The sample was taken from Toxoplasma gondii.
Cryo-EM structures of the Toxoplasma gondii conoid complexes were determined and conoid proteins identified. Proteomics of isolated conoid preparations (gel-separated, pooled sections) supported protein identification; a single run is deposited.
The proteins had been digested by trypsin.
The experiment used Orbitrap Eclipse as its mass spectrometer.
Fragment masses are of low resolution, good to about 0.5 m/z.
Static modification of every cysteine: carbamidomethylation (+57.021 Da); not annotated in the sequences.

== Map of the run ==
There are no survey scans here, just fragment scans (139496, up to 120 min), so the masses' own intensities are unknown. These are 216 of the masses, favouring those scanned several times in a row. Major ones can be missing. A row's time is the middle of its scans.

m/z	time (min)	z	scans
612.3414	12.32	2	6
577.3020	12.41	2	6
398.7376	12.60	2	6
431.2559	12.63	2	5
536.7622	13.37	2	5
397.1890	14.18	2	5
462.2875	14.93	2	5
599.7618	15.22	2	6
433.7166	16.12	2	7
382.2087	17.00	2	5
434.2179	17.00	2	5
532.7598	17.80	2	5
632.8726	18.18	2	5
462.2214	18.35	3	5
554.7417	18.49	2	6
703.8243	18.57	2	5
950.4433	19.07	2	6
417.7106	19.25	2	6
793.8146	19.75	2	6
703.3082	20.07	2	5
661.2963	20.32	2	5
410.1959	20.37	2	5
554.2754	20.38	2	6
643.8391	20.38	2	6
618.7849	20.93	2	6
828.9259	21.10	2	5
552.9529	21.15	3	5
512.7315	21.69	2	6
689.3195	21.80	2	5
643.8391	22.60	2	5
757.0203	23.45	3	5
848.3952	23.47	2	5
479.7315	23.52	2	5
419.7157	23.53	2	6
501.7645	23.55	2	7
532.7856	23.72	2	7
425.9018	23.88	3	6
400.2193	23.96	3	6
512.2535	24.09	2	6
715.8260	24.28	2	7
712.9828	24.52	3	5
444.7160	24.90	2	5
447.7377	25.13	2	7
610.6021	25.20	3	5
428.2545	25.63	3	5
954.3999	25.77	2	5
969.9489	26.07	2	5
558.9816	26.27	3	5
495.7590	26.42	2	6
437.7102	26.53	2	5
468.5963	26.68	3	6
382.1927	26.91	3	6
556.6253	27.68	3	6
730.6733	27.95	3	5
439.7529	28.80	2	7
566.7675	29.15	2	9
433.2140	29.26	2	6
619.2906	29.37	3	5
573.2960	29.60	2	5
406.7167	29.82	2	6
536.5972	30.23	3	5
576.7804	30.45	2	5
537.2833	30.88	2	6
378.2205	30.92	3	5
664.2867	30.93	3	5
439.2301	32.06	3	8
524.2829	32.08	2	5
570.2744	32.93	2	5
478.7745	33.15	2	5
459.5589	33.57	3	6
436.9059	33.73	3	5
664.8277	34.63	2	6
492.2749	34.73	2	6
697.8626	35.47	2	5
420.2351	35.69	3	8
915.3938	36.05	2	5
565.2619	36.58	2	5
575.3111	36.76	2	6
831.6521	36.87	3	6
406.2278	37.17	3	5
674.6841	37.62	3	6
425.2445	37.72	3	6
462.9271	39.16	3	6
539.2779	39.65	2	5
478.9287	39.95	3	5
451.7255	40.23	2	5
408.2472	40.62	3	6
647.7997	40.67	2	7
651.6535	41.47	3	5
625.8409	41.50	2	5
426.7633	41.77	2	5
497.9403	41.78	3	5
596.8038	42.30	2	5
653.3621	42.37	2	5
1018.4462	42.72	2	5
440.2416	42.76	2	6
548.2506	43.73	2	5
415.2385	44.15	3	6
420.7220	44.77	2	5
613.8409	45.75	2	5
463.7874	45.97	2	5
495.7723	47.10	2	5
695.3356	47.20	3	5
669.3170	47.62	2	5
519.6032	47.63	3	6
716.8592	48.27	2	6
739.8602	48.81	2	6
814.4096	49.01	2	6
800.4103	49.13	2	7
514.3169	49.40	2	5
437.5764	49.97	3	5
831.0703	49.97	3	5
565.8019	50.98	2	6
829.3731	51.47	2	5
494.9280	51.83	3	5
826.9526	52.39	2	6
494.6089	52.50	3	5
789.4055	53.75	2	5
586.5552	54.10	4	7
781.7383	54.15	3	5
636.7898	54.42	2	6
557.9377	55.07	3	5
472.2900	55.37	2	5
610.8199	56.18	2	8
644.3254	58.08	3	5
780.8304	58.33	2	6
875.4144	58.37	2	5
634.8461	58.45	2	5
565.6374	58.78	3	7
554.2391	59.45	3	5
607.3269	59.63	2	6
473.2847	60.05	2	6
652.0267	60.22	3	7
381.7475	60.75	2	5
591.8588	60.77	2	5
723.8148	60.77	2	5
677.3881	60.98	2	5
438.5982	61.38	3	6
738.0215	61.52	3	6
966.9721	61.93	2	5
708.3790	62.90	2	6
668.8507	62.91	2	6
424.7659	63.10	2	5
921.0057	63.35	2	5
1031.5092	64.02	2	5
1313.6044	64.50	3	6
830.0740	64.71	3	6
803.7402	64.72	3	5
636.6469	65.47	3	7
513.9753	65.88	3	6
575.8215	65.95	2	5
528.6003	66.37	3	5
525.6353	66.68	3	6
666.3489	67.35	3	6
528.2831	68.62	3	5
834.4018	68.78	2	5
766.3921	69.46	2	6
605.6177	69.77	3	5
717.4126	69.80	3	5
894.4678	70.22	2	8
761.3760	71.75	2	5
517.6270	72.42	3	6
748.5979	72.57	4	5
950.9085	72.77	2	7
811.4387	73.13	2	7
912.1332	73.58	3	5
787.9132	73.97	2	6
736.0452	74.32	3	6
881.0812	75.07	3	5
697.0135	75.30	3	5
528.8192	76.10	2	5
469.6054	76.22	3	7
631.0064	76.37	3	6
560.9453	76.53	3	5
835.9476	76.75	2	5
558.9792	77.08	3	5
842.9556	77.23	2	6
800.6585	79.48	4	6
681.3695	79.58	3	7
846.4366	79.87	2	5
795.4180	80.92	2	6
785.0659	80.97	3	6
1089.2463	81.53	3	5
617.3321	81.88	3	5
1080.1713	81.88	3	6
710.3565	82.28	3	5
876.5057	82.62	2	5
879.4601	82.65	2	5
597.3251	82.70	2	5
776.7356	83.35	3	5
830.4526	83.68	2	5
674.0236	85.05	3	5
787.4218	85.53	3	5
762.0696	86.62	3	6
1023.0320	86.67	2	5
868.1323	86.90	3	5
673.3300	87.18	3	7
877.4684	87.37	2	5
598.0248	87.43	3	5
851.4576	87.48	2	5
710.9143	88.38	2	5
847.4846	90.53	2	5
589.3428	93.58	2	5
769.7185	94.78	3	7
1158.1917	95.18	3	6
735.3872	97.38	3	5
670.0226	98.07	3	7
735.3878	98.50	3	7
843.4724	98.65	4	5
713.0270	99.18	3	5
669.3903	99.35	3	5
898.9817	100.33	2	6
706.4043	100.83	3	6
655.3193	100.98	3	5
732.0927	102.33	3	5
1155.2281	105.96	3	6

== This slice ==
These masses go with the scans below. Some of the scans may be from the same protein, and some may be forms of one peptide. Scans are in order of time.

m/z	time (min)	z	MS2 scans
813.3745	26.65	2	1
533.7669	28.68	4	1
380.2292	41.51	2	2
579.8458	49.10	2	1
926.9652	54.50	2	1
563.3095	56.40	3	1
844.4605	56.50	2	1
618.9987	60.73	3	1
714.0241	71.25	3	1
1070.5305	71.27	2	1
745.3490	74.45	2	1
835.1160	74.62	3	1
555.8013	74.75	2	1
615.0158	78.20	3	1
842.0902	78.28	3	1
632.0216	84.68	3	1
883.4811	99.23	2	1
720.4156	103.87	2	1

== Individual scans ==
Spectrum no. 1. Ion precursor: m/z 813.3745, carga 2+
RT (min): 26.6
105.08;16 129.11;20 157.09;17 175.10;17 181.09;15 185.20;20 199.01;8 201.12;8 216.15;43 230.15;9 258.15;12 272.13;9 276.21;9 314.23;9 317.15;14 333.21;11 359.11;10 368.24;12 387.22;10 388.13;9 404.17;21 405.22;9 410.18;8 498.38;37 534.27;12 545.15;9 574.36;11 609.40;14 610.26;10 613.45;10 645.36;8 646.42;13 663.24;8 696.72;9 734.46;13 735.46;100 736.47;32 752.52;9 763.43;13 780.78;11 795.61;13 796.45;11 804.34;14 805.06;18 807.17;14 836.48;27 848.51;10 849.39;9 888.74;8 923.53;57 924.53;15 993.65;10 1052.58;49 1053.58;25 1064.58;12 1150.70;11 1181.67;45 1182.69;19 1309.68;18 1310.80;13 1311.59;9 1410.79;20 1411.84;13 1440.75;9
Labelled peaks:
735.46	y7+
923.53	y9+
1052.58	y10+
1181.67	y11+
216.15	b2+
736.47	y7+ isotope
836.48	y8+
1053.58	y10+ isotope
404.17	y4+
1410.79	y13+
1182.69	y11+ isotope
1309.68	y12+
175.10	y1+
157.09	y1-H2O+
924.53	y9+ isotope
804.34	precursor-H2O++
317.15	b3+
1310.80	y12+ isotope
1411.84	y13+ isotope
368.24	y7++
574.36	b5+
333.21	y3+
387.22	y4-NH3+
199.01	b2-NH3+
Suggested sequence: SQTQEESTPSFASAR (prob. 0.99)
Protein: Pre-rRNA processing protein (TGME49_225125, S8GF05)

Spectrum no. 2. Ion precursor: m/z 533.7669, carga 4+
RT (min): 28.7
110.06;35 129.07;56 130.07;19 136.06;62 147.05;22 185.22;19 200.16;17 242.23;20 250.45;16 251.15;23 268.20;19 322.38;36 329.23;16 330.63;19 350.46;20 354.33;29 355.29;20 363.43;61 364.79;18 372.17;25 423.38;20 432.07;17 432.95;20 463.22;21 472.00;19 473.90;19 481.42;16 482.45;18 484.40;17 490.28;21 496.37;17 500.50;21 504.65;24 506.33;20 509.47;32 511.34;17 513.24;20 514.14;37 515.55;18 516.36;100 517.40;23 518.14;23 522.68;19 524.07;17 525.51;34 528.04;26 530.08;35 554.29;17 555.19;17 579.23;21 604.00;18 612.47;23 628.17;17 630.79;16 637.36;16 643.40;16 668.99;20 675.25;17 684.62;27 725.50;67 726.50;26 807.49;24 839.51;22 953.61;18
Labelled peaks: nothing assigned
Suggested sequence: none found

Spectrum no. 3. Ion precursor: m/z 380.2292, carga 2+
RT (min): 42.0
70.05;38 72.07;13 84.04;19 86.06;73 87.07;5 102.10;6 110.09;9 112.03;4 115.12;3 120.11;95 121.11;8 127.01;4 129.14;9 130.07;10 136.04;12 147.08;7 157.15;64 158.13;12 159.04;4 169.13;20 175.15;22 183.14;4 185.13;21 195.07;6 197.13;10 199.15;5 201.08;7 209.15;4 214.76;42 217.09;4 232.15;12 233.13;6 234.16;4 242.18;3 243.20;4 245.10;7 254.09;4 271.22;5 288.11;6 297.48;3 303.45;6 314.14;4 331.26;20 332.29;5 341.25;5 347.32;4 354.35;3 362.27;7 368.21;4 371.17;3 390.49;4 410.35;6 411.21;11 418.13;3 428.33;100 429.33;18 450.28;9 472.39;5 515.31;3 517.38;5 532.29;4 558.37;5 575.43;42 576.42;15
Labelled peaks:
428.33	y4+
120.11	Imm-F
86.06	Imm-L/I
157.15	a2+
214.76	y4++
575.43	y5+
70.05	Imm-P
175.15	y1+
185.13	b2+
331.26	y3+
429.33	b4+
576.42	y5+ isotope
72.07	Imm-V
232.15	y2+
411.21	b4-H2O+ or y4-NH3+
332.29	b3+
558.37	y5-NH3+
Suggested sequence: ALFPVGR (prob. 0.98)
Protein: Pre-rRNA processing protein (TGME49_225125, S8GF05)

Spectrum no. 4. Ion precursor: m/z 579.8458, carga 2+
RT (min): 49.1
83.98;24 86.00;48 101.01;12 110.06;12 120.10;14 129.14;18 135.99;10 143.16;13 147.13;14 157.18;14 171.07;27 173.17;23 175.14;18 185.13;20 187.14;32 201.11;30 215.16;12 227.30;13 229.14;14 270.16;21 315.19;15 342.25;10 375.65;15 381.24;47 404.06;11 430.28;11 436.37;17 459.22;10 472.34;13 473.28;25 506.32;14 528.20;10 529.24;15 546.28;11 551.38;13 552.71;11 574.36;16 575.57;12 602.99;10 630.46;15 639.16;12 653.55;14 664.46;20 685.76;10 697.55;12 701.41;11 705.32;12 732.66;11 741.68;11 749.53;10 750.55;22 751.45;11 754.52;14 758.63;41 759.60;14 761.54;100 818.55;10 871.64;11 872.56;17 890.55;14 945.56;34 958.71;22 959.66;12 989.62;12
Labelled peaks:
86.00	Imm-L/I
758.63	y8+
201.11	b2+
173.17	a2+
958.71	y10+
270.16	b3-H2O+
175.14	y1+
436.37	y9++
529.24	b6+ or y5+
630.46	y6+ or b7+
157.18	y1-H2O+
229.14	y2-NH3+
759.60	y8+ isotope
959.66	y10+ isotope
430.28	y4+
701.41	y7+
871.64	y9+
342.25	y3-NH3+ or y7-H2O++
Suggested sequence: VTSLGATVALAR (prob. 0.99)
Protein: Pre-rRNA processing protein (TGME49_225125, S8GF05)

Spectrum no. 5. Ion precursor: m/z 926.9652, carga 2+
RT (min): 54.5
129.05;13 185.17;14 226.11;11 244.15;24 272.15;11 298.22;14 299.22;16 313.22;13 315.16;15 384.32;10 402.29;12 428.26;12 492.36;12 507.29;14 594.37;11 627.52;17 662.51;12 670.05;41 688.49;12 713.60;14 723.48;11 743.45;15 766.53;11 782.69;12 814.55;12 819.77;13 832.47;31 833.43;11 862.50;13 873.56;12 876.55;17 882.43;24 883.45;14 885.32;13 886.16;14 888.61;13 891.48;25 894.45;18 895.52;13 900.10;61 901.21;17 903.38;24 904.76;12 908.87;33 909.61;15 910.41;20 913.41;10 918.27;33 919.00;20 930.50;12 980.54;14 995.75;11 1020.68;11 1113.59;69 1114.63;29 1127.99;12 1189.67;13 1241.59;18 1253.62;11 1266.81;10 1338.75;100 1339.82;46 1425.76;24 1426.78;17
Labelled peaks:
1338.75	y13+
1113.59	y10+
1339.82	y13+ isotope
670.05	y13++
918.27	precursor-H2O++
832.47	y7+
1114.63	y10+ isotope
244.15	b3+
903.38	y8+
1425.76	y14+
1241.59	y12+
1426.78	y14+ isotope
876.55	y18++
315.16	b4+
713.60	y14++
428.26	b5+
594.37	b7-H2O+
833.43	y7+ isotope
226.11	b3-H2O+
Suggested sequence: TAAALSPGAPLAPEAAECR (prob. 0.99)
Protein: Pre-rRNA processing protein (TGME49_225125, S8GF05)

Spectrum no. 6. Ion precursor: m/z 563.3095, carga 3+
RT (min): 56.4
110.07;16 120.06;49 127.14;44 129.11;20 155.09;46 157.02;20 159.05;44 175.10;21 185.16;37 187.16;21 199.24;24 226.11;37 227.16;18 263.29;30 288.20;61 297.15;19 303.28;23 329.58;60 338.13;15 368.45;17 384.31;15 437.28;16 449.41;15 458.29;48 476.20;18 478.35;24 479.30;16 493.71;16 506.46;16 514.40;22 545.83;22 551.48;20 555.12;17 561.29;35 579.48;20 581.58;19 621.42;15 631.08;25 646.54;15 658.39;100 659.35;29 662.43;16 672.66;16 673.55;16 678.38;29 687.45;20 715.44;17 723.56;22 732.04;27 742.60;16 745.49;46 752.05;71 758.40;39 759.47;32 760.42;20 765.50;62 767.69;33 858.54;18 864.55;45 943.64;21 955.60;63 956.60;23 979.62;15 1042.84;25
Labelled peaks:
658.39	y6+
955.60	y9+
288.20	y2+
745.49	y7+
155.09	b2+
127.14	a2+
226.11	b3+
561.29	y5+
767.69	y15++
659.35	y6+ isotope
732.04	y14++
478.35	y9++
956.60	y9+ isotope
943.64	b10+
175.10	y1+
297.15	b4+
858.54	y8+
715.44	b8-H2O+
110.07	Imm-H
Suggested sequence: GPAAVLHSPLSPTGDLR (prob. 0.99)
Protein: Pre-rRNA processing protein (TGME49_225125, S8GF05)

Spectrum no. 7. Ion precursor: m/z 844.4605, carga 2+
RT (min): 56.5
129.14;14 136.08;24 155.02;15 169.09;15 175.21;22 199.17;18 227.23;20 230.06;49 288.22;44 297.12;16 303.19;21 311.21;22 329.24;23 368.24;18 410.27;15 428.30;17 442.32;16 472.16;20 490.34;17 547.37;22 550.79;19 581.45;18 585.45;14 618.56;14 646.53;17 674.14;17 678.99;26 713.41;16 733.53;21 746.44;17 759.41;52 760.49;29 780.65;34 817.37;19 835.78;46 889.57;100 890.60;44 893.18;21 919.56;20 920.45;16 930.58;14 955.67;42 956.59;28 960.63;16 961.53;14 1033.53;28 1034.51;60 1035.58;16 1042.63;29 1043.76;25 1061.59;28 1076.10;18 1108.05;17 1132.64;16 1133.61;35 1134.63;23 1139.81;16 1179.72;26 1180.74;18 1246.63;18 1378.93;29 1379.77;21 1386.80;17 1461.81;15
Same neutral mass as scan 6, in a different charge state and at about the same time. Shared peaks include that scan's b2+, b4+, y1+, y2+ and y9+.
Labelled peaks:
835.78	precursor-H2O++
288.22	y2+
955.67	y9+
1042.63	y10+
956.59	y9+ isotope
1179.72	y11+
175.21	y1+
733.53	b8+
368.24	a5+
1180.74	y11+ isotope
646.53	b7+
297.12	b4+
442.32	y4-H2O+
155.02	b2+
Suggested sequence: GPAAVLHSPLSPTGDLR (prob. 0.98)
Protein: Pre-rRNA processing protein (TGME49_225125, S8GF05)

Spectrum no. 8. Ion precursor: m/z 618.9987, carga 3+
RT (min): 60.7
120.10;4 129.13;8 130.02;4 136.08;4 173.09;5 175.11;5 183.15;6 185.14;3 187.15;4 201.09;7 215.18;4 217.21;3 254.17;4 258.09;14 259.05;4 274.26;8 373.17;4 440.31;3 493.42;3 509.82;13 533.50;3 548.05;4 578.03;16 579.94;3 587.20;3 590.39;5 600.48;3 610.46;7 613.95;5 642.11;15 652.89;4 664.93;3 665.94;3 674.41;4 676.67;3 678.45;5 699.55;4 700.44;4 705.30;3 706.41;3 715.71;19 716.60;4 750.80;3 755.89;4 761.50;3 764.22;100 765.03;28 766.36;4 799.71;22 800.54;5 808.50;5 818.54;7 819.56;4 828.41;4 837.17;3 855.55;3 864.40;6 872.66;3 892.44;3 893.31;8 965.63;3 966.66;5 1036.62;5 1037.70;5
Labelled peaks:
764.22	y14++
799.71	y15++
715.71	y13++
578.03	y11++
642.11	y12++
258.09	b3+
509.82	y14+++
274.26	y2+
129.13	b2+
175.11	y1+
674.41	y6+
120.10	Imm-F
828.41	y8+
Suggested sequence: AGEAPFQGLRPGSIAEVR (prob. 0.99)
Protein: Pre-rRNA processing protein (TGME49_225125, S8GF05)

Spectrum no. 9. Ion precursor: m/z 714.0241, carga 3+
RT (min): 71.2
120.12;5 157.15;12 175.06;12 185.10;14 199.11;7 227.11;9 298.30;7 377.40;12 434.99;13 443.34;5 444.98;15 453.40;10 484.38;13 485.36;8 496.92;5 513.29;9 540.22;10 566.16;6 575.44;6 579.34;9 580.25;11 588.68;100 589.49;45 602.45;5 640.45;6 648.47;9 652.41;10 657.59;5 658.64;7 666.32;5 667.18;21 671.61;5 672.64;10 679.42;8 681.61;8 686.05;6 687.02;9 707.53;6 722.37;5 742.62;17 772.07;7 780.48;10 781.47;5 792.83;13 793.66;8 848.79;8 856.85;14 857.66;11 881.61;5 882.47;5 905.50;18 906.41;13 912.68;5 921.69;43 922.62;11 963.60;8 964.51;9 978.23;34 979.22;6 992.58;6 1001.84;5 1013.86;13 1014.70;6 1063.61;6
Labelled peaks:
978.23	y19++
667.18	b8+ or b15++
905.50	y7+
185.10	b2+
906.41	y7+ isotope
1013.86	y20++
175.06	y1+
157.15	a2+ or y1-H2O+
780.48	b9+
453.40	y7++
513.29	b6+
679.42	y5+
1063.61	y9+
992.58	y8+
722.37	b16-H2O++
496.92	y8++
781.47	b9+ isotope
120.12	Imm-F
Suggested sequence: LAGEAAGPLPEAASPEFVEER (prob. 0.99)
Protein: Pre-rRNA processing protein (TGME49_225125, S8GF05)

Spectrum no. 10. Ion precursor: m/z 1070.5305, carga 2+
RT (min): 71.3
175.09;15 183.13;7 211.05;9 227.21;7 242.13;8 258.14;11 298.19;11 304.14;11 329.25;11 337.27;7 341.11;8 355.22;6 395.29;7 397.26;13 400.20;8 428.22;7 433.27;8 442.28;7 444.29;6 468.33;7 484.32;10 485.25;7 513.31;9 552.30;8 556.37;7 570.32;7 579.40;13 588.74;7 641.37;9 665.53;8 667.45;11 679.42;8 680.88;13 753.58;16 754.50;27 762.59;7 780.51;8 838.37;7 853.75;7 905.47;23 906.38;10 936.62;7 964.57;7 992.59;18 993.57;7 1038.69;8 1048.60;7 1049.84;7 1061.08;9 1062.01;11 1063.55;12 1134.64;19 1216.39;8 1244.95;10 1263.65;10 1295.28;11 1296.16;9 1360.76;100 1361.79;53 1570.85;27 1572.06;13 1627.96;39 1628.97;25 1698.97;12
The same neutral mass as scan 9, at another charge and at about the same time. Shared peaks include that scan's b6+, b9+, y1+, y5+, y7+, y8+ and y9+.
Labelled peaks:
1360.76	y12+
1361.79	y12+ isotope
1627.96	y15+
1570.85	y14+
1628.97	y15+ isotope
905.47	y7+
1134.64	y10+
992.59	y8+
175.09	y1+
680.88	y12++
1698.97	y16+
1063.55	y9+
304.14	y2+
667.45	b8+
906.38	y7+ isotope
1263.65	y11+
513.31	b6+
679.42	y5+
433.27	y3+
552.30	b7-H2O+
242.13	b3+
780.51	b9+
762.59	b9-H2O+
442.28	b5+
570.32	b7+
993.57	y8+ isotope
Suggested sequence: LAGEAAGPLPEAASPEFVEER (prob. 0.99)
Protein: Pre-rRNA processing protein (TGME49_225125, S8GF05)

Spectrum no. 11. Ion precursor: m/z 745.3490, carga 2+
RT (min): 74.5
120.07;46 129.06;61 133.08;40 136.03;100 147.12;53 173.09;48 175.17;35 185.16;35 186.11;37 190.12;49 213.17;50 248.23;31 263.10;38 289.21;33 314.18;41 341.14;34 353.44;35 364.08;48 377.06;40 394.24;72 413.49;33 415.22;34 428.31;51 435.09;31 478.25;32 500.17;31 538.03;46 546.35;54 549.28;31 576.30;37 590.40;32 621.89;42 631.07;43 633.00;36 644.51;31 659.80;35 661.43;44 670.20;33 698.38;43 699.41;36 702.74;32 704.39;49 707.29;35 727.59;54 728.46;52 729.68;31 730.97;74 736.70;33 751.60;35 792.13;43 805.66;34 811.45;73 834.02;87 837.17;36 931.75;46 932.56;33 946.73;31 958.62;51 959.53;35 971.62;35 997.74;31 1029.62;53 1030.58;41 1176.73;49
Labelled peaks:
136.03	Imm-Y
811.45	y6+
1029.62	y8+
958.62	y7+
1176.73	y9+
120.07	Imm-F
698.38	y5+
314.18	b3+
1030.58	y8+ isotope
186.11	b2+
175.17	y1+
959.53	y7+ isotope
736.70	precursor-H2O++
Suggested sequence: GQQFAFLCYAER (prob. 0.99)
Protein: Zinc finger protein (TGME49_254650, A0A125YQM7)

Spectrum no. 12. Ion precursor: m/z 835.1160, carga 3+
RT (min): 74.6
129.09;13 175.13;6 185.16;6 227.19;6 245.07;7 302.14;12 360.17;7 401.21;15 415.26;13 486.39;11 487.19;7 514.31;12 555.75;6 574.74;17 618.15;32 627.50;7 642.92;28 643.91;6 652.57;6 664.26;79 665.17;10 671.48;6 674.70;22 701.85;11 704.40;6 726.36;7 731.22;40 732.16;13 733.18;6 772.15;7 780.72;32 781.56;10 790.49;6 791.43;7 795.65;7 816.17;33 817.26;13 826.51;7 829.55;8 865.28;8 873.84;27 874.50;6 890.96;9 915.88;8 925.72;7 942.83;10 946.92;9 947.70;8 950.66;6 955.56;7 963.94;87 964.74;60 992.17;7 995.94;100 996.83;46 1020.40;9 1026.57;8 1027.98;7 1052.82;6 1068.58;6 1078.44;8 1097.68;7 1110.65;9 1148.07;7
Labelled peaks:
995.94	y20++
664.26	y20+++
731.22	y15++
816.17	y17++
618.15	y13++
780.72	y16++
873.84	y18++
674.70	y14++
574.74	y12++
401.21	b4+
129.09	a2+
514.31	b5+
486.39	a5+
701.85	y21+++
946.92	y19++
829.55	precursor-H2O+++
791.43	b16++
175.13	y1+
Suggested sequence: VGEDLPM[+15.9949]DAVLLSPGAAVRPGAPVR (prob. 0.90)
Protein: Pre-rRNA processing protein (TGME49_225125, S8GF05)

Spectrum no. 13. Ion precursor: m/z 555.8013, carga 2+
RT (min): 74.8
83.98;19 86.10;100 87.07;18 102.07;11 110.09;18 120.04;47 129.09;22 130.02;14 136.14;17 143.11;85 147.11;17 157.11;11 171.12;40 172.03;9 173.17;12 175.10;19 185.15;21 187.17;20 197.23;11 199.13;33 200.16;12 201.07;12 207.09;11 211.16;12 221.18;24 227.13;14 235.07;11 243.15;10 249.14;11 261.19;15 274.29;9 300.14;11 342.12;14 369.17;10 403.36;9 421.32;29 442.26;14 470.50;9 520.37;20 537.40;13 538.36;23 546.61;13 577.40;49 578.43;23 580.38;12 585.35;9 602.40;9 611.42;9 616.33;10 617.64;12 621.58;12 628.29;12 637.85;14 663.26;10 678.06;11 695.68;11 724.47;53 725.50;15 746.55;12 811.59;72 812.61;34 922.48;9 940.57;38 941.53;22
Labelled peaks:
86.10	Imm-L/I
143.11	a2+
811.59	y7+
724.47	y6+
577.40	y5+
120.04	Imm-F
171.12	b2+
940.57	y8+
812.61	y7+ isotope
421.32	y3+
578.43	y5+ isotope
941.53	y8+ isotope
520.37	y4+
175.10	y1+
725.50	y6+ isotope
300.14	b3+
157.11	y1-H2O+
369.17	b4-H2O+
922.48	y8-H2O+
274.29	y2+
Suggested sequence: GLESFGVFVR (prob. 0.99)
Protein: Pre-rRNA processing protein (TGME49_225125, S8GF05)

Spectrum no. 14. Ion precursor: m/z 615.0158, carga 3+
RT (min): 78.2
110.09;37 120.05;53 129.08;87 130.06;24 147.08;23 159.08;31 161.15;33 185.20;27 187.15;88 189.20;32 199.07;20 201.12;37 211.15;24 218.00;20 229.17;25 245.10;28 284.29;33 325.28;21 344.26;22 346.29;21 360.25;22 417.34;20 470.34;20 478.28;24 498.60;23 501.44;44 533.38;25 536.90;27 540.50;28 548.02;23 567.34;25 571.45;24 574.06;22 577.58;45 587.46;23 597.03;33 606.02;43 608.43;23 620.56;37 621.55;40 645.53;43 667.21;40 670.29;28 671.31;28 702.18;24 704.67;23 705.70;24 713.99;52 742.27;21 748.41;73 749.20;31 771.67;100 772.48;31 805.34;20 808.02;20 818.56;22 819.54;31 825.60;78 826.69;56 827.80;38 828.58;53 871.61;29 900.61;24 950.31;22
Labelled peaks:
771.67	y14++
129.08	y1-H2O+
825.60	y8+
713.99	y13++
577.58	y11++
161.15	a2+
189.20	b2+
159.08	Imm-W
871.61	y16++
147.08	y1+
346.29	y3+
218.00	y2+
417.34	b4+
Suggested sequence: TSLDWSSIKPGLLVQAK (prob. 0.99)
Protein: Pre-rRNA processing protein (TGME49_225125, S8GF05)

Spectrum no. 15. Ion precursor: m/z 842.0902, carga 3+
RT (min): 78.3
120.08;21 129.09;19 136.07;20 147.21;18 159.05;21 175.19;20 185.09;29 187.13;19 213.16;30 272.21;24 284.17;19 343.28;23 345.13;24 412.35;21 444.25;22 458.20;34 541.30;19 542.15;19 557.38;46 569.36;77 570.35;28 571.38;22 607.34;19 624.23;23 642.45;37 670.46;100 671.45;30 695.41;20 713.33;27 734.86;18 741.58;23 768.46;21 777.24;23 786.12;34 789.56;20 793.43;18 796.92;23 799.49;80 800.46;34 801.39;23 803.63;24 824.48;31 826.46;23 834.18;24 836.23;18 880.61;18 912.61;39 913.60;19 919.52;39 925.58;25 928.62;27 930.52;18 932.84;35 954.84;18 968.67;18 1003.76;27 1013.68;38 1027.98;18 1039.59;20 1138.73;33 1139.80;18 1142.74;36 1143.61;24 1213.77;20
Labelled peaks:
670.46	y6+ or b6+
799.49	y7+
569.36	y5+
557.38	b5+
912.61	y8+
1013.68	y9+
642.45	a6+
1142.74	y10+
800.46	y7+ isotope
824.48	b8+
213.16	b2+
570.35	y5+ isotope
925.58	a9+
1143.61	y10+ isotope
272.21	y2+
343.28	y3+
1213.77	y11+
175.19	y1+
913.60	y8+ isotope
607.34	y11++
836.23	precursor-H2O+++
Suggested sequence: VIICALPGEQETAETLETPEAPR (prob. 0.99)
Protein: Pre-rRNA processing protein (TGME49_225125, S8GF05)

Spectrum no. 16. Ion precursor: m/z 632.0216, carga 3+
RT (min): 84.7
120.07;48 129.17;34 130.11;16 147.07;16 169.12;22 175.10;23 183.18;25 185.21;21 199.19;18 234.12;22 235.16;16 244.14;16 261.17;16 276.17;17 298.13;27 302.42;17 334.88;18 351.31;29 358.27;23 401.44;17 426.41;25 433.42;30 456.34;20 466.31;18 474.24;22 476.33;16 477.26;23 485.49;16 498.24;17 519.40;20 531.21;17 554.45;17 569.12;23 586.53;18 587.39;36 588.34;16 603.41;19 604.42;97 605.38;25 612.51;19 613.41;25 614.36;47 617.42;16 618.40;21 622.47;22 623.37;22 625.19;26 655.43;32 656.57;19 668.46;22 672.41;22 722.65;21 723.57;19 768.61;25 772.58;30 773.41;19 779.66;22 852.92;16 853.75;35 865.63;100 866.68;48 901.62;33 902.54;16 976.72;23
Labelled peaks:
865.63	y7+
604.42	b5+
866.68	y7+ isotope
120.07	Imm-F
587.39	b5-NH3+
129.17	y1-H2O+
901.62	b8+
655.43	y5+
772.58	b7+
433.42	y7++
351.31	b6++
605.38	b5+ isotope
768.61	y6+
773.41	b7+ isotope
199.19	b2-NH3+
588.34	b5-NH3+ isotope
476.33	b4+
902.54	b8+ isotope
Suggested sequence: KSFLQPAEQPLFFLTK (prob. 0.99)
Protein: Pre-rRNA processing protein (TGME49_225125, S8GF05)

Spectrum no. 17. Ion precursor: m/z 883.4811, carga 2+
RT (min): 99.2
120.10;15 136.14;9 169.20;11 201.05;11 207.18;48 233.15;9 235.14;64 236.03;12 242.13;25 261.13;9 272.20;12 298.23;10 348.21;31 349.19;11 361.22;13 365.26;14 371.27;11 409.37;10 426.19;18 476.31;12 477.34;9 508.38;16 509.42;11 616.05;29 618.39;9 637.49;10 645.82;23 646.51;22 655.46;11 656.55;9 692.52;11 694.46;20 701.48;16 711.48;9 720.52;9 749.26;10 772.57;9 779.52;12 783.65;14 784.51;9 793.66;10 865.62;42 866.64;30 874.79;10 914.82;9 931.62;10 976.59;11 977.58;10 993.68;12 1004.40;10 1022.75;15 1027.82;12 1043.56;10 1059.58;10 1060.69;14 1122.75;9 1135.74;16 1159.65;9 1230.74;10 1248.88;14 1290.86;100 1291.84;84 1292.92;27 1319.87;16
Relative to scan 16, the neutral mass is about 128.10 Da lighter. The peaks in common include scan 16's y5+ and y7+. Shifted by that mass: scan 16's b4+ to 348.21 (b3+ here), b5+ to 476.31 (b4+ here).
Labelled peaks:
1290.86	y11+
1291.84	y11+ isotope
235.14	b2+
207.18	a2+
865.62	y7+
348.21	b3+
866.64	y7+ isotope
508.38	y4+
120.10	Imm-F
361.22	y3+
476.31	b4+
993.68	y8+
655.46	y5+
976.59	y8-NH3+
874.79	precursor-H2O++
1230.74	a11+
1122.75	y9+
Suggested sequence: SFLQPAEQPLFFLTK (prob. 0.99)
Protein: Pre-rRNA processing protein (TGME49_225125, S8GF05)

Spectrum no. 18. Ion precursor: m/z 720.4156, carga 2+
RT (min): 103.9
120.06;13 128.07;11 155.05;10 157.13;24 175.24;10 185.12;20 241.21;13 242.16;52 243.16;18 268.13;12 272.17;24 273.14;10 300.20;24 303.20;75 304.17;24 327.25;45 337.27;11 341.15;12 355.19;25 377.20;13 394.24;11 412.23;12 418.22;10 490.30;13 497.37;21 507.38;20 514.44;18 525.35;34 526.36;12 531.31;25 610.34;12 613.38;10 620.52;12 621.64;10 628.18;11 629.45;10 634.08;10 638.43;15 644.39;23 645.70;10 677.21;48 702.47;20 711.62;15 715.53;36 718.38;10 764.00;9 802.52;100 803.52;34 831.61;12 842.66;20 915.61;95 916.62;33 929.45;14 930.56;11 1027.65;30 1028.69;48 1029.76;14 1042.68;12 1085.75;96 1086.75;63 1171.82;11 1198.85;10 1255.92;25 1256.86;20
Labelled peaks:
802.52	y7+
1085.75	y10+
915.61	y8+
303.20	y2+
1086.75	y10+ isotope
242.16	b3+
1028.69	y9+
677.21	y13++
327.25	a4+
715.53	y6+
803.52	y7+ isotope
525.35	b6+
916.62	y8+ isotope
1255.92	y12+
531.31	y4+
355.19	b4+
157.13	a2+ or y1-H2O+
644.39	y5+
497.37	a6+
1256.86	y12+ isotope
185.12	b2+
507.38	b6-H2O+
638.43	b7+
711.62	precursor-H2O++
1029.76	y9+ isotope
412.23	b5+
526.36	b6+ isotope
620.52	b7-H2O+
337.27	b4-H2O+
394.24	b5-H2O+
175.24	y1+
418.22	y3+
1198.85	y11+
Suggested sequence: SPGLGLLSALLDQR (prob. 0.99)
Protein: Pre-rRNA processing protein (TGME49_225125, S8GF05)

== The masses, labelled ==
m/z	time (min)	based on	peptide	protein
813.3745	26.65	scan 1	SQTQEESTPSFASAR	Pre-rRNA processing protein (S8GF05)
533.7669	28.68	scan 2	unknown	-
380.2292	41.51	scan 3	ALFPVGR	Pre-rRNA processing protein (S8GF05)
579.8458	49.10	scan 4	VTSLGATVALAR	Pre-rRNA processing protein (S8GF05)
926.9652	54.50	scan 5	TAAALSPGAPLAPEAAECR	Pre-rRNA processing protein (S8GF05)
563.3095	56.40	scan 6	GPAAVLHSPLSPTGDLR	Pre-rRNA processing protein (S8GF05)
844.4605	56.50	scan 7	GPAAVLHSPLSPTGDLR	Pre-rRNA processing protein (S8GF05)
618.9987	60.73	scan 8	AGEAPFQGLRPGSIAEVR	Pre-rRNA processing protein (S8GF05)
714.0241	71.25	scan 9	LAGEAAGPLPEAASPEFVEER	Pre-rRNA processing protein (S8GF05)
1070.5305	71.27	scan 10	LAGEAAGPLPEAASPEFVEER	Pre-rRNA processing protein (S8GF05)
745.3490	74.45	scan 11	GQQFAFLCYAER	Zinc finger protein (A0A125YQM7)
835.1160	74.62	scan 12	VGEDLPM[+15.9949]DAVLLSPGAAVRPGAPVR	Pre-rRNA processing protein (S8GF05)
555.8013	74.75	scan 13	GLESFGVFVR	Pre-rRNA processing protein (S8GF05)
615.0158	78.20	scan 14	TSLDWSSIKPGLLVQAK	Pre-rRNA processing protein (S8GF05)
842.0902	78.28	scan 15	VIICALPGEQETAETLETPEAPR	Pre-rRNA processing protein (S8GF05)
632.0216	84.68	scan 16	KSFLQPAEQPLFFLTK	Pre-rRNA processing protein (S8GF05)
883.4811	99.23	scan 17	SFLQPAEQPLFFLTK	Pre-rRNA processing protein (S8GF05)
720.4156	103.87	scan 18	SPGLGLLSALLDQR	Pre-rRNA processing protein (S8GF05)

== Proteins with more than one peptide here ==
- Scans 1, 3, 4, 5, 6, 7, 8, 9, 10, 12, 13, 14, 15, 16, 17 and 18: 14 peptides of Pre-rRNA processing protein (TGME49_225125, S8GF05). These scans cover residues 150-164, 321-343, 383-399, 556-572, 618-636, 803-818, 1046-1070, 1277-1290, 1706-1717, 1744-1761, 1887-1907, 2245-2251 and 2338-2347 of its 2865 residues.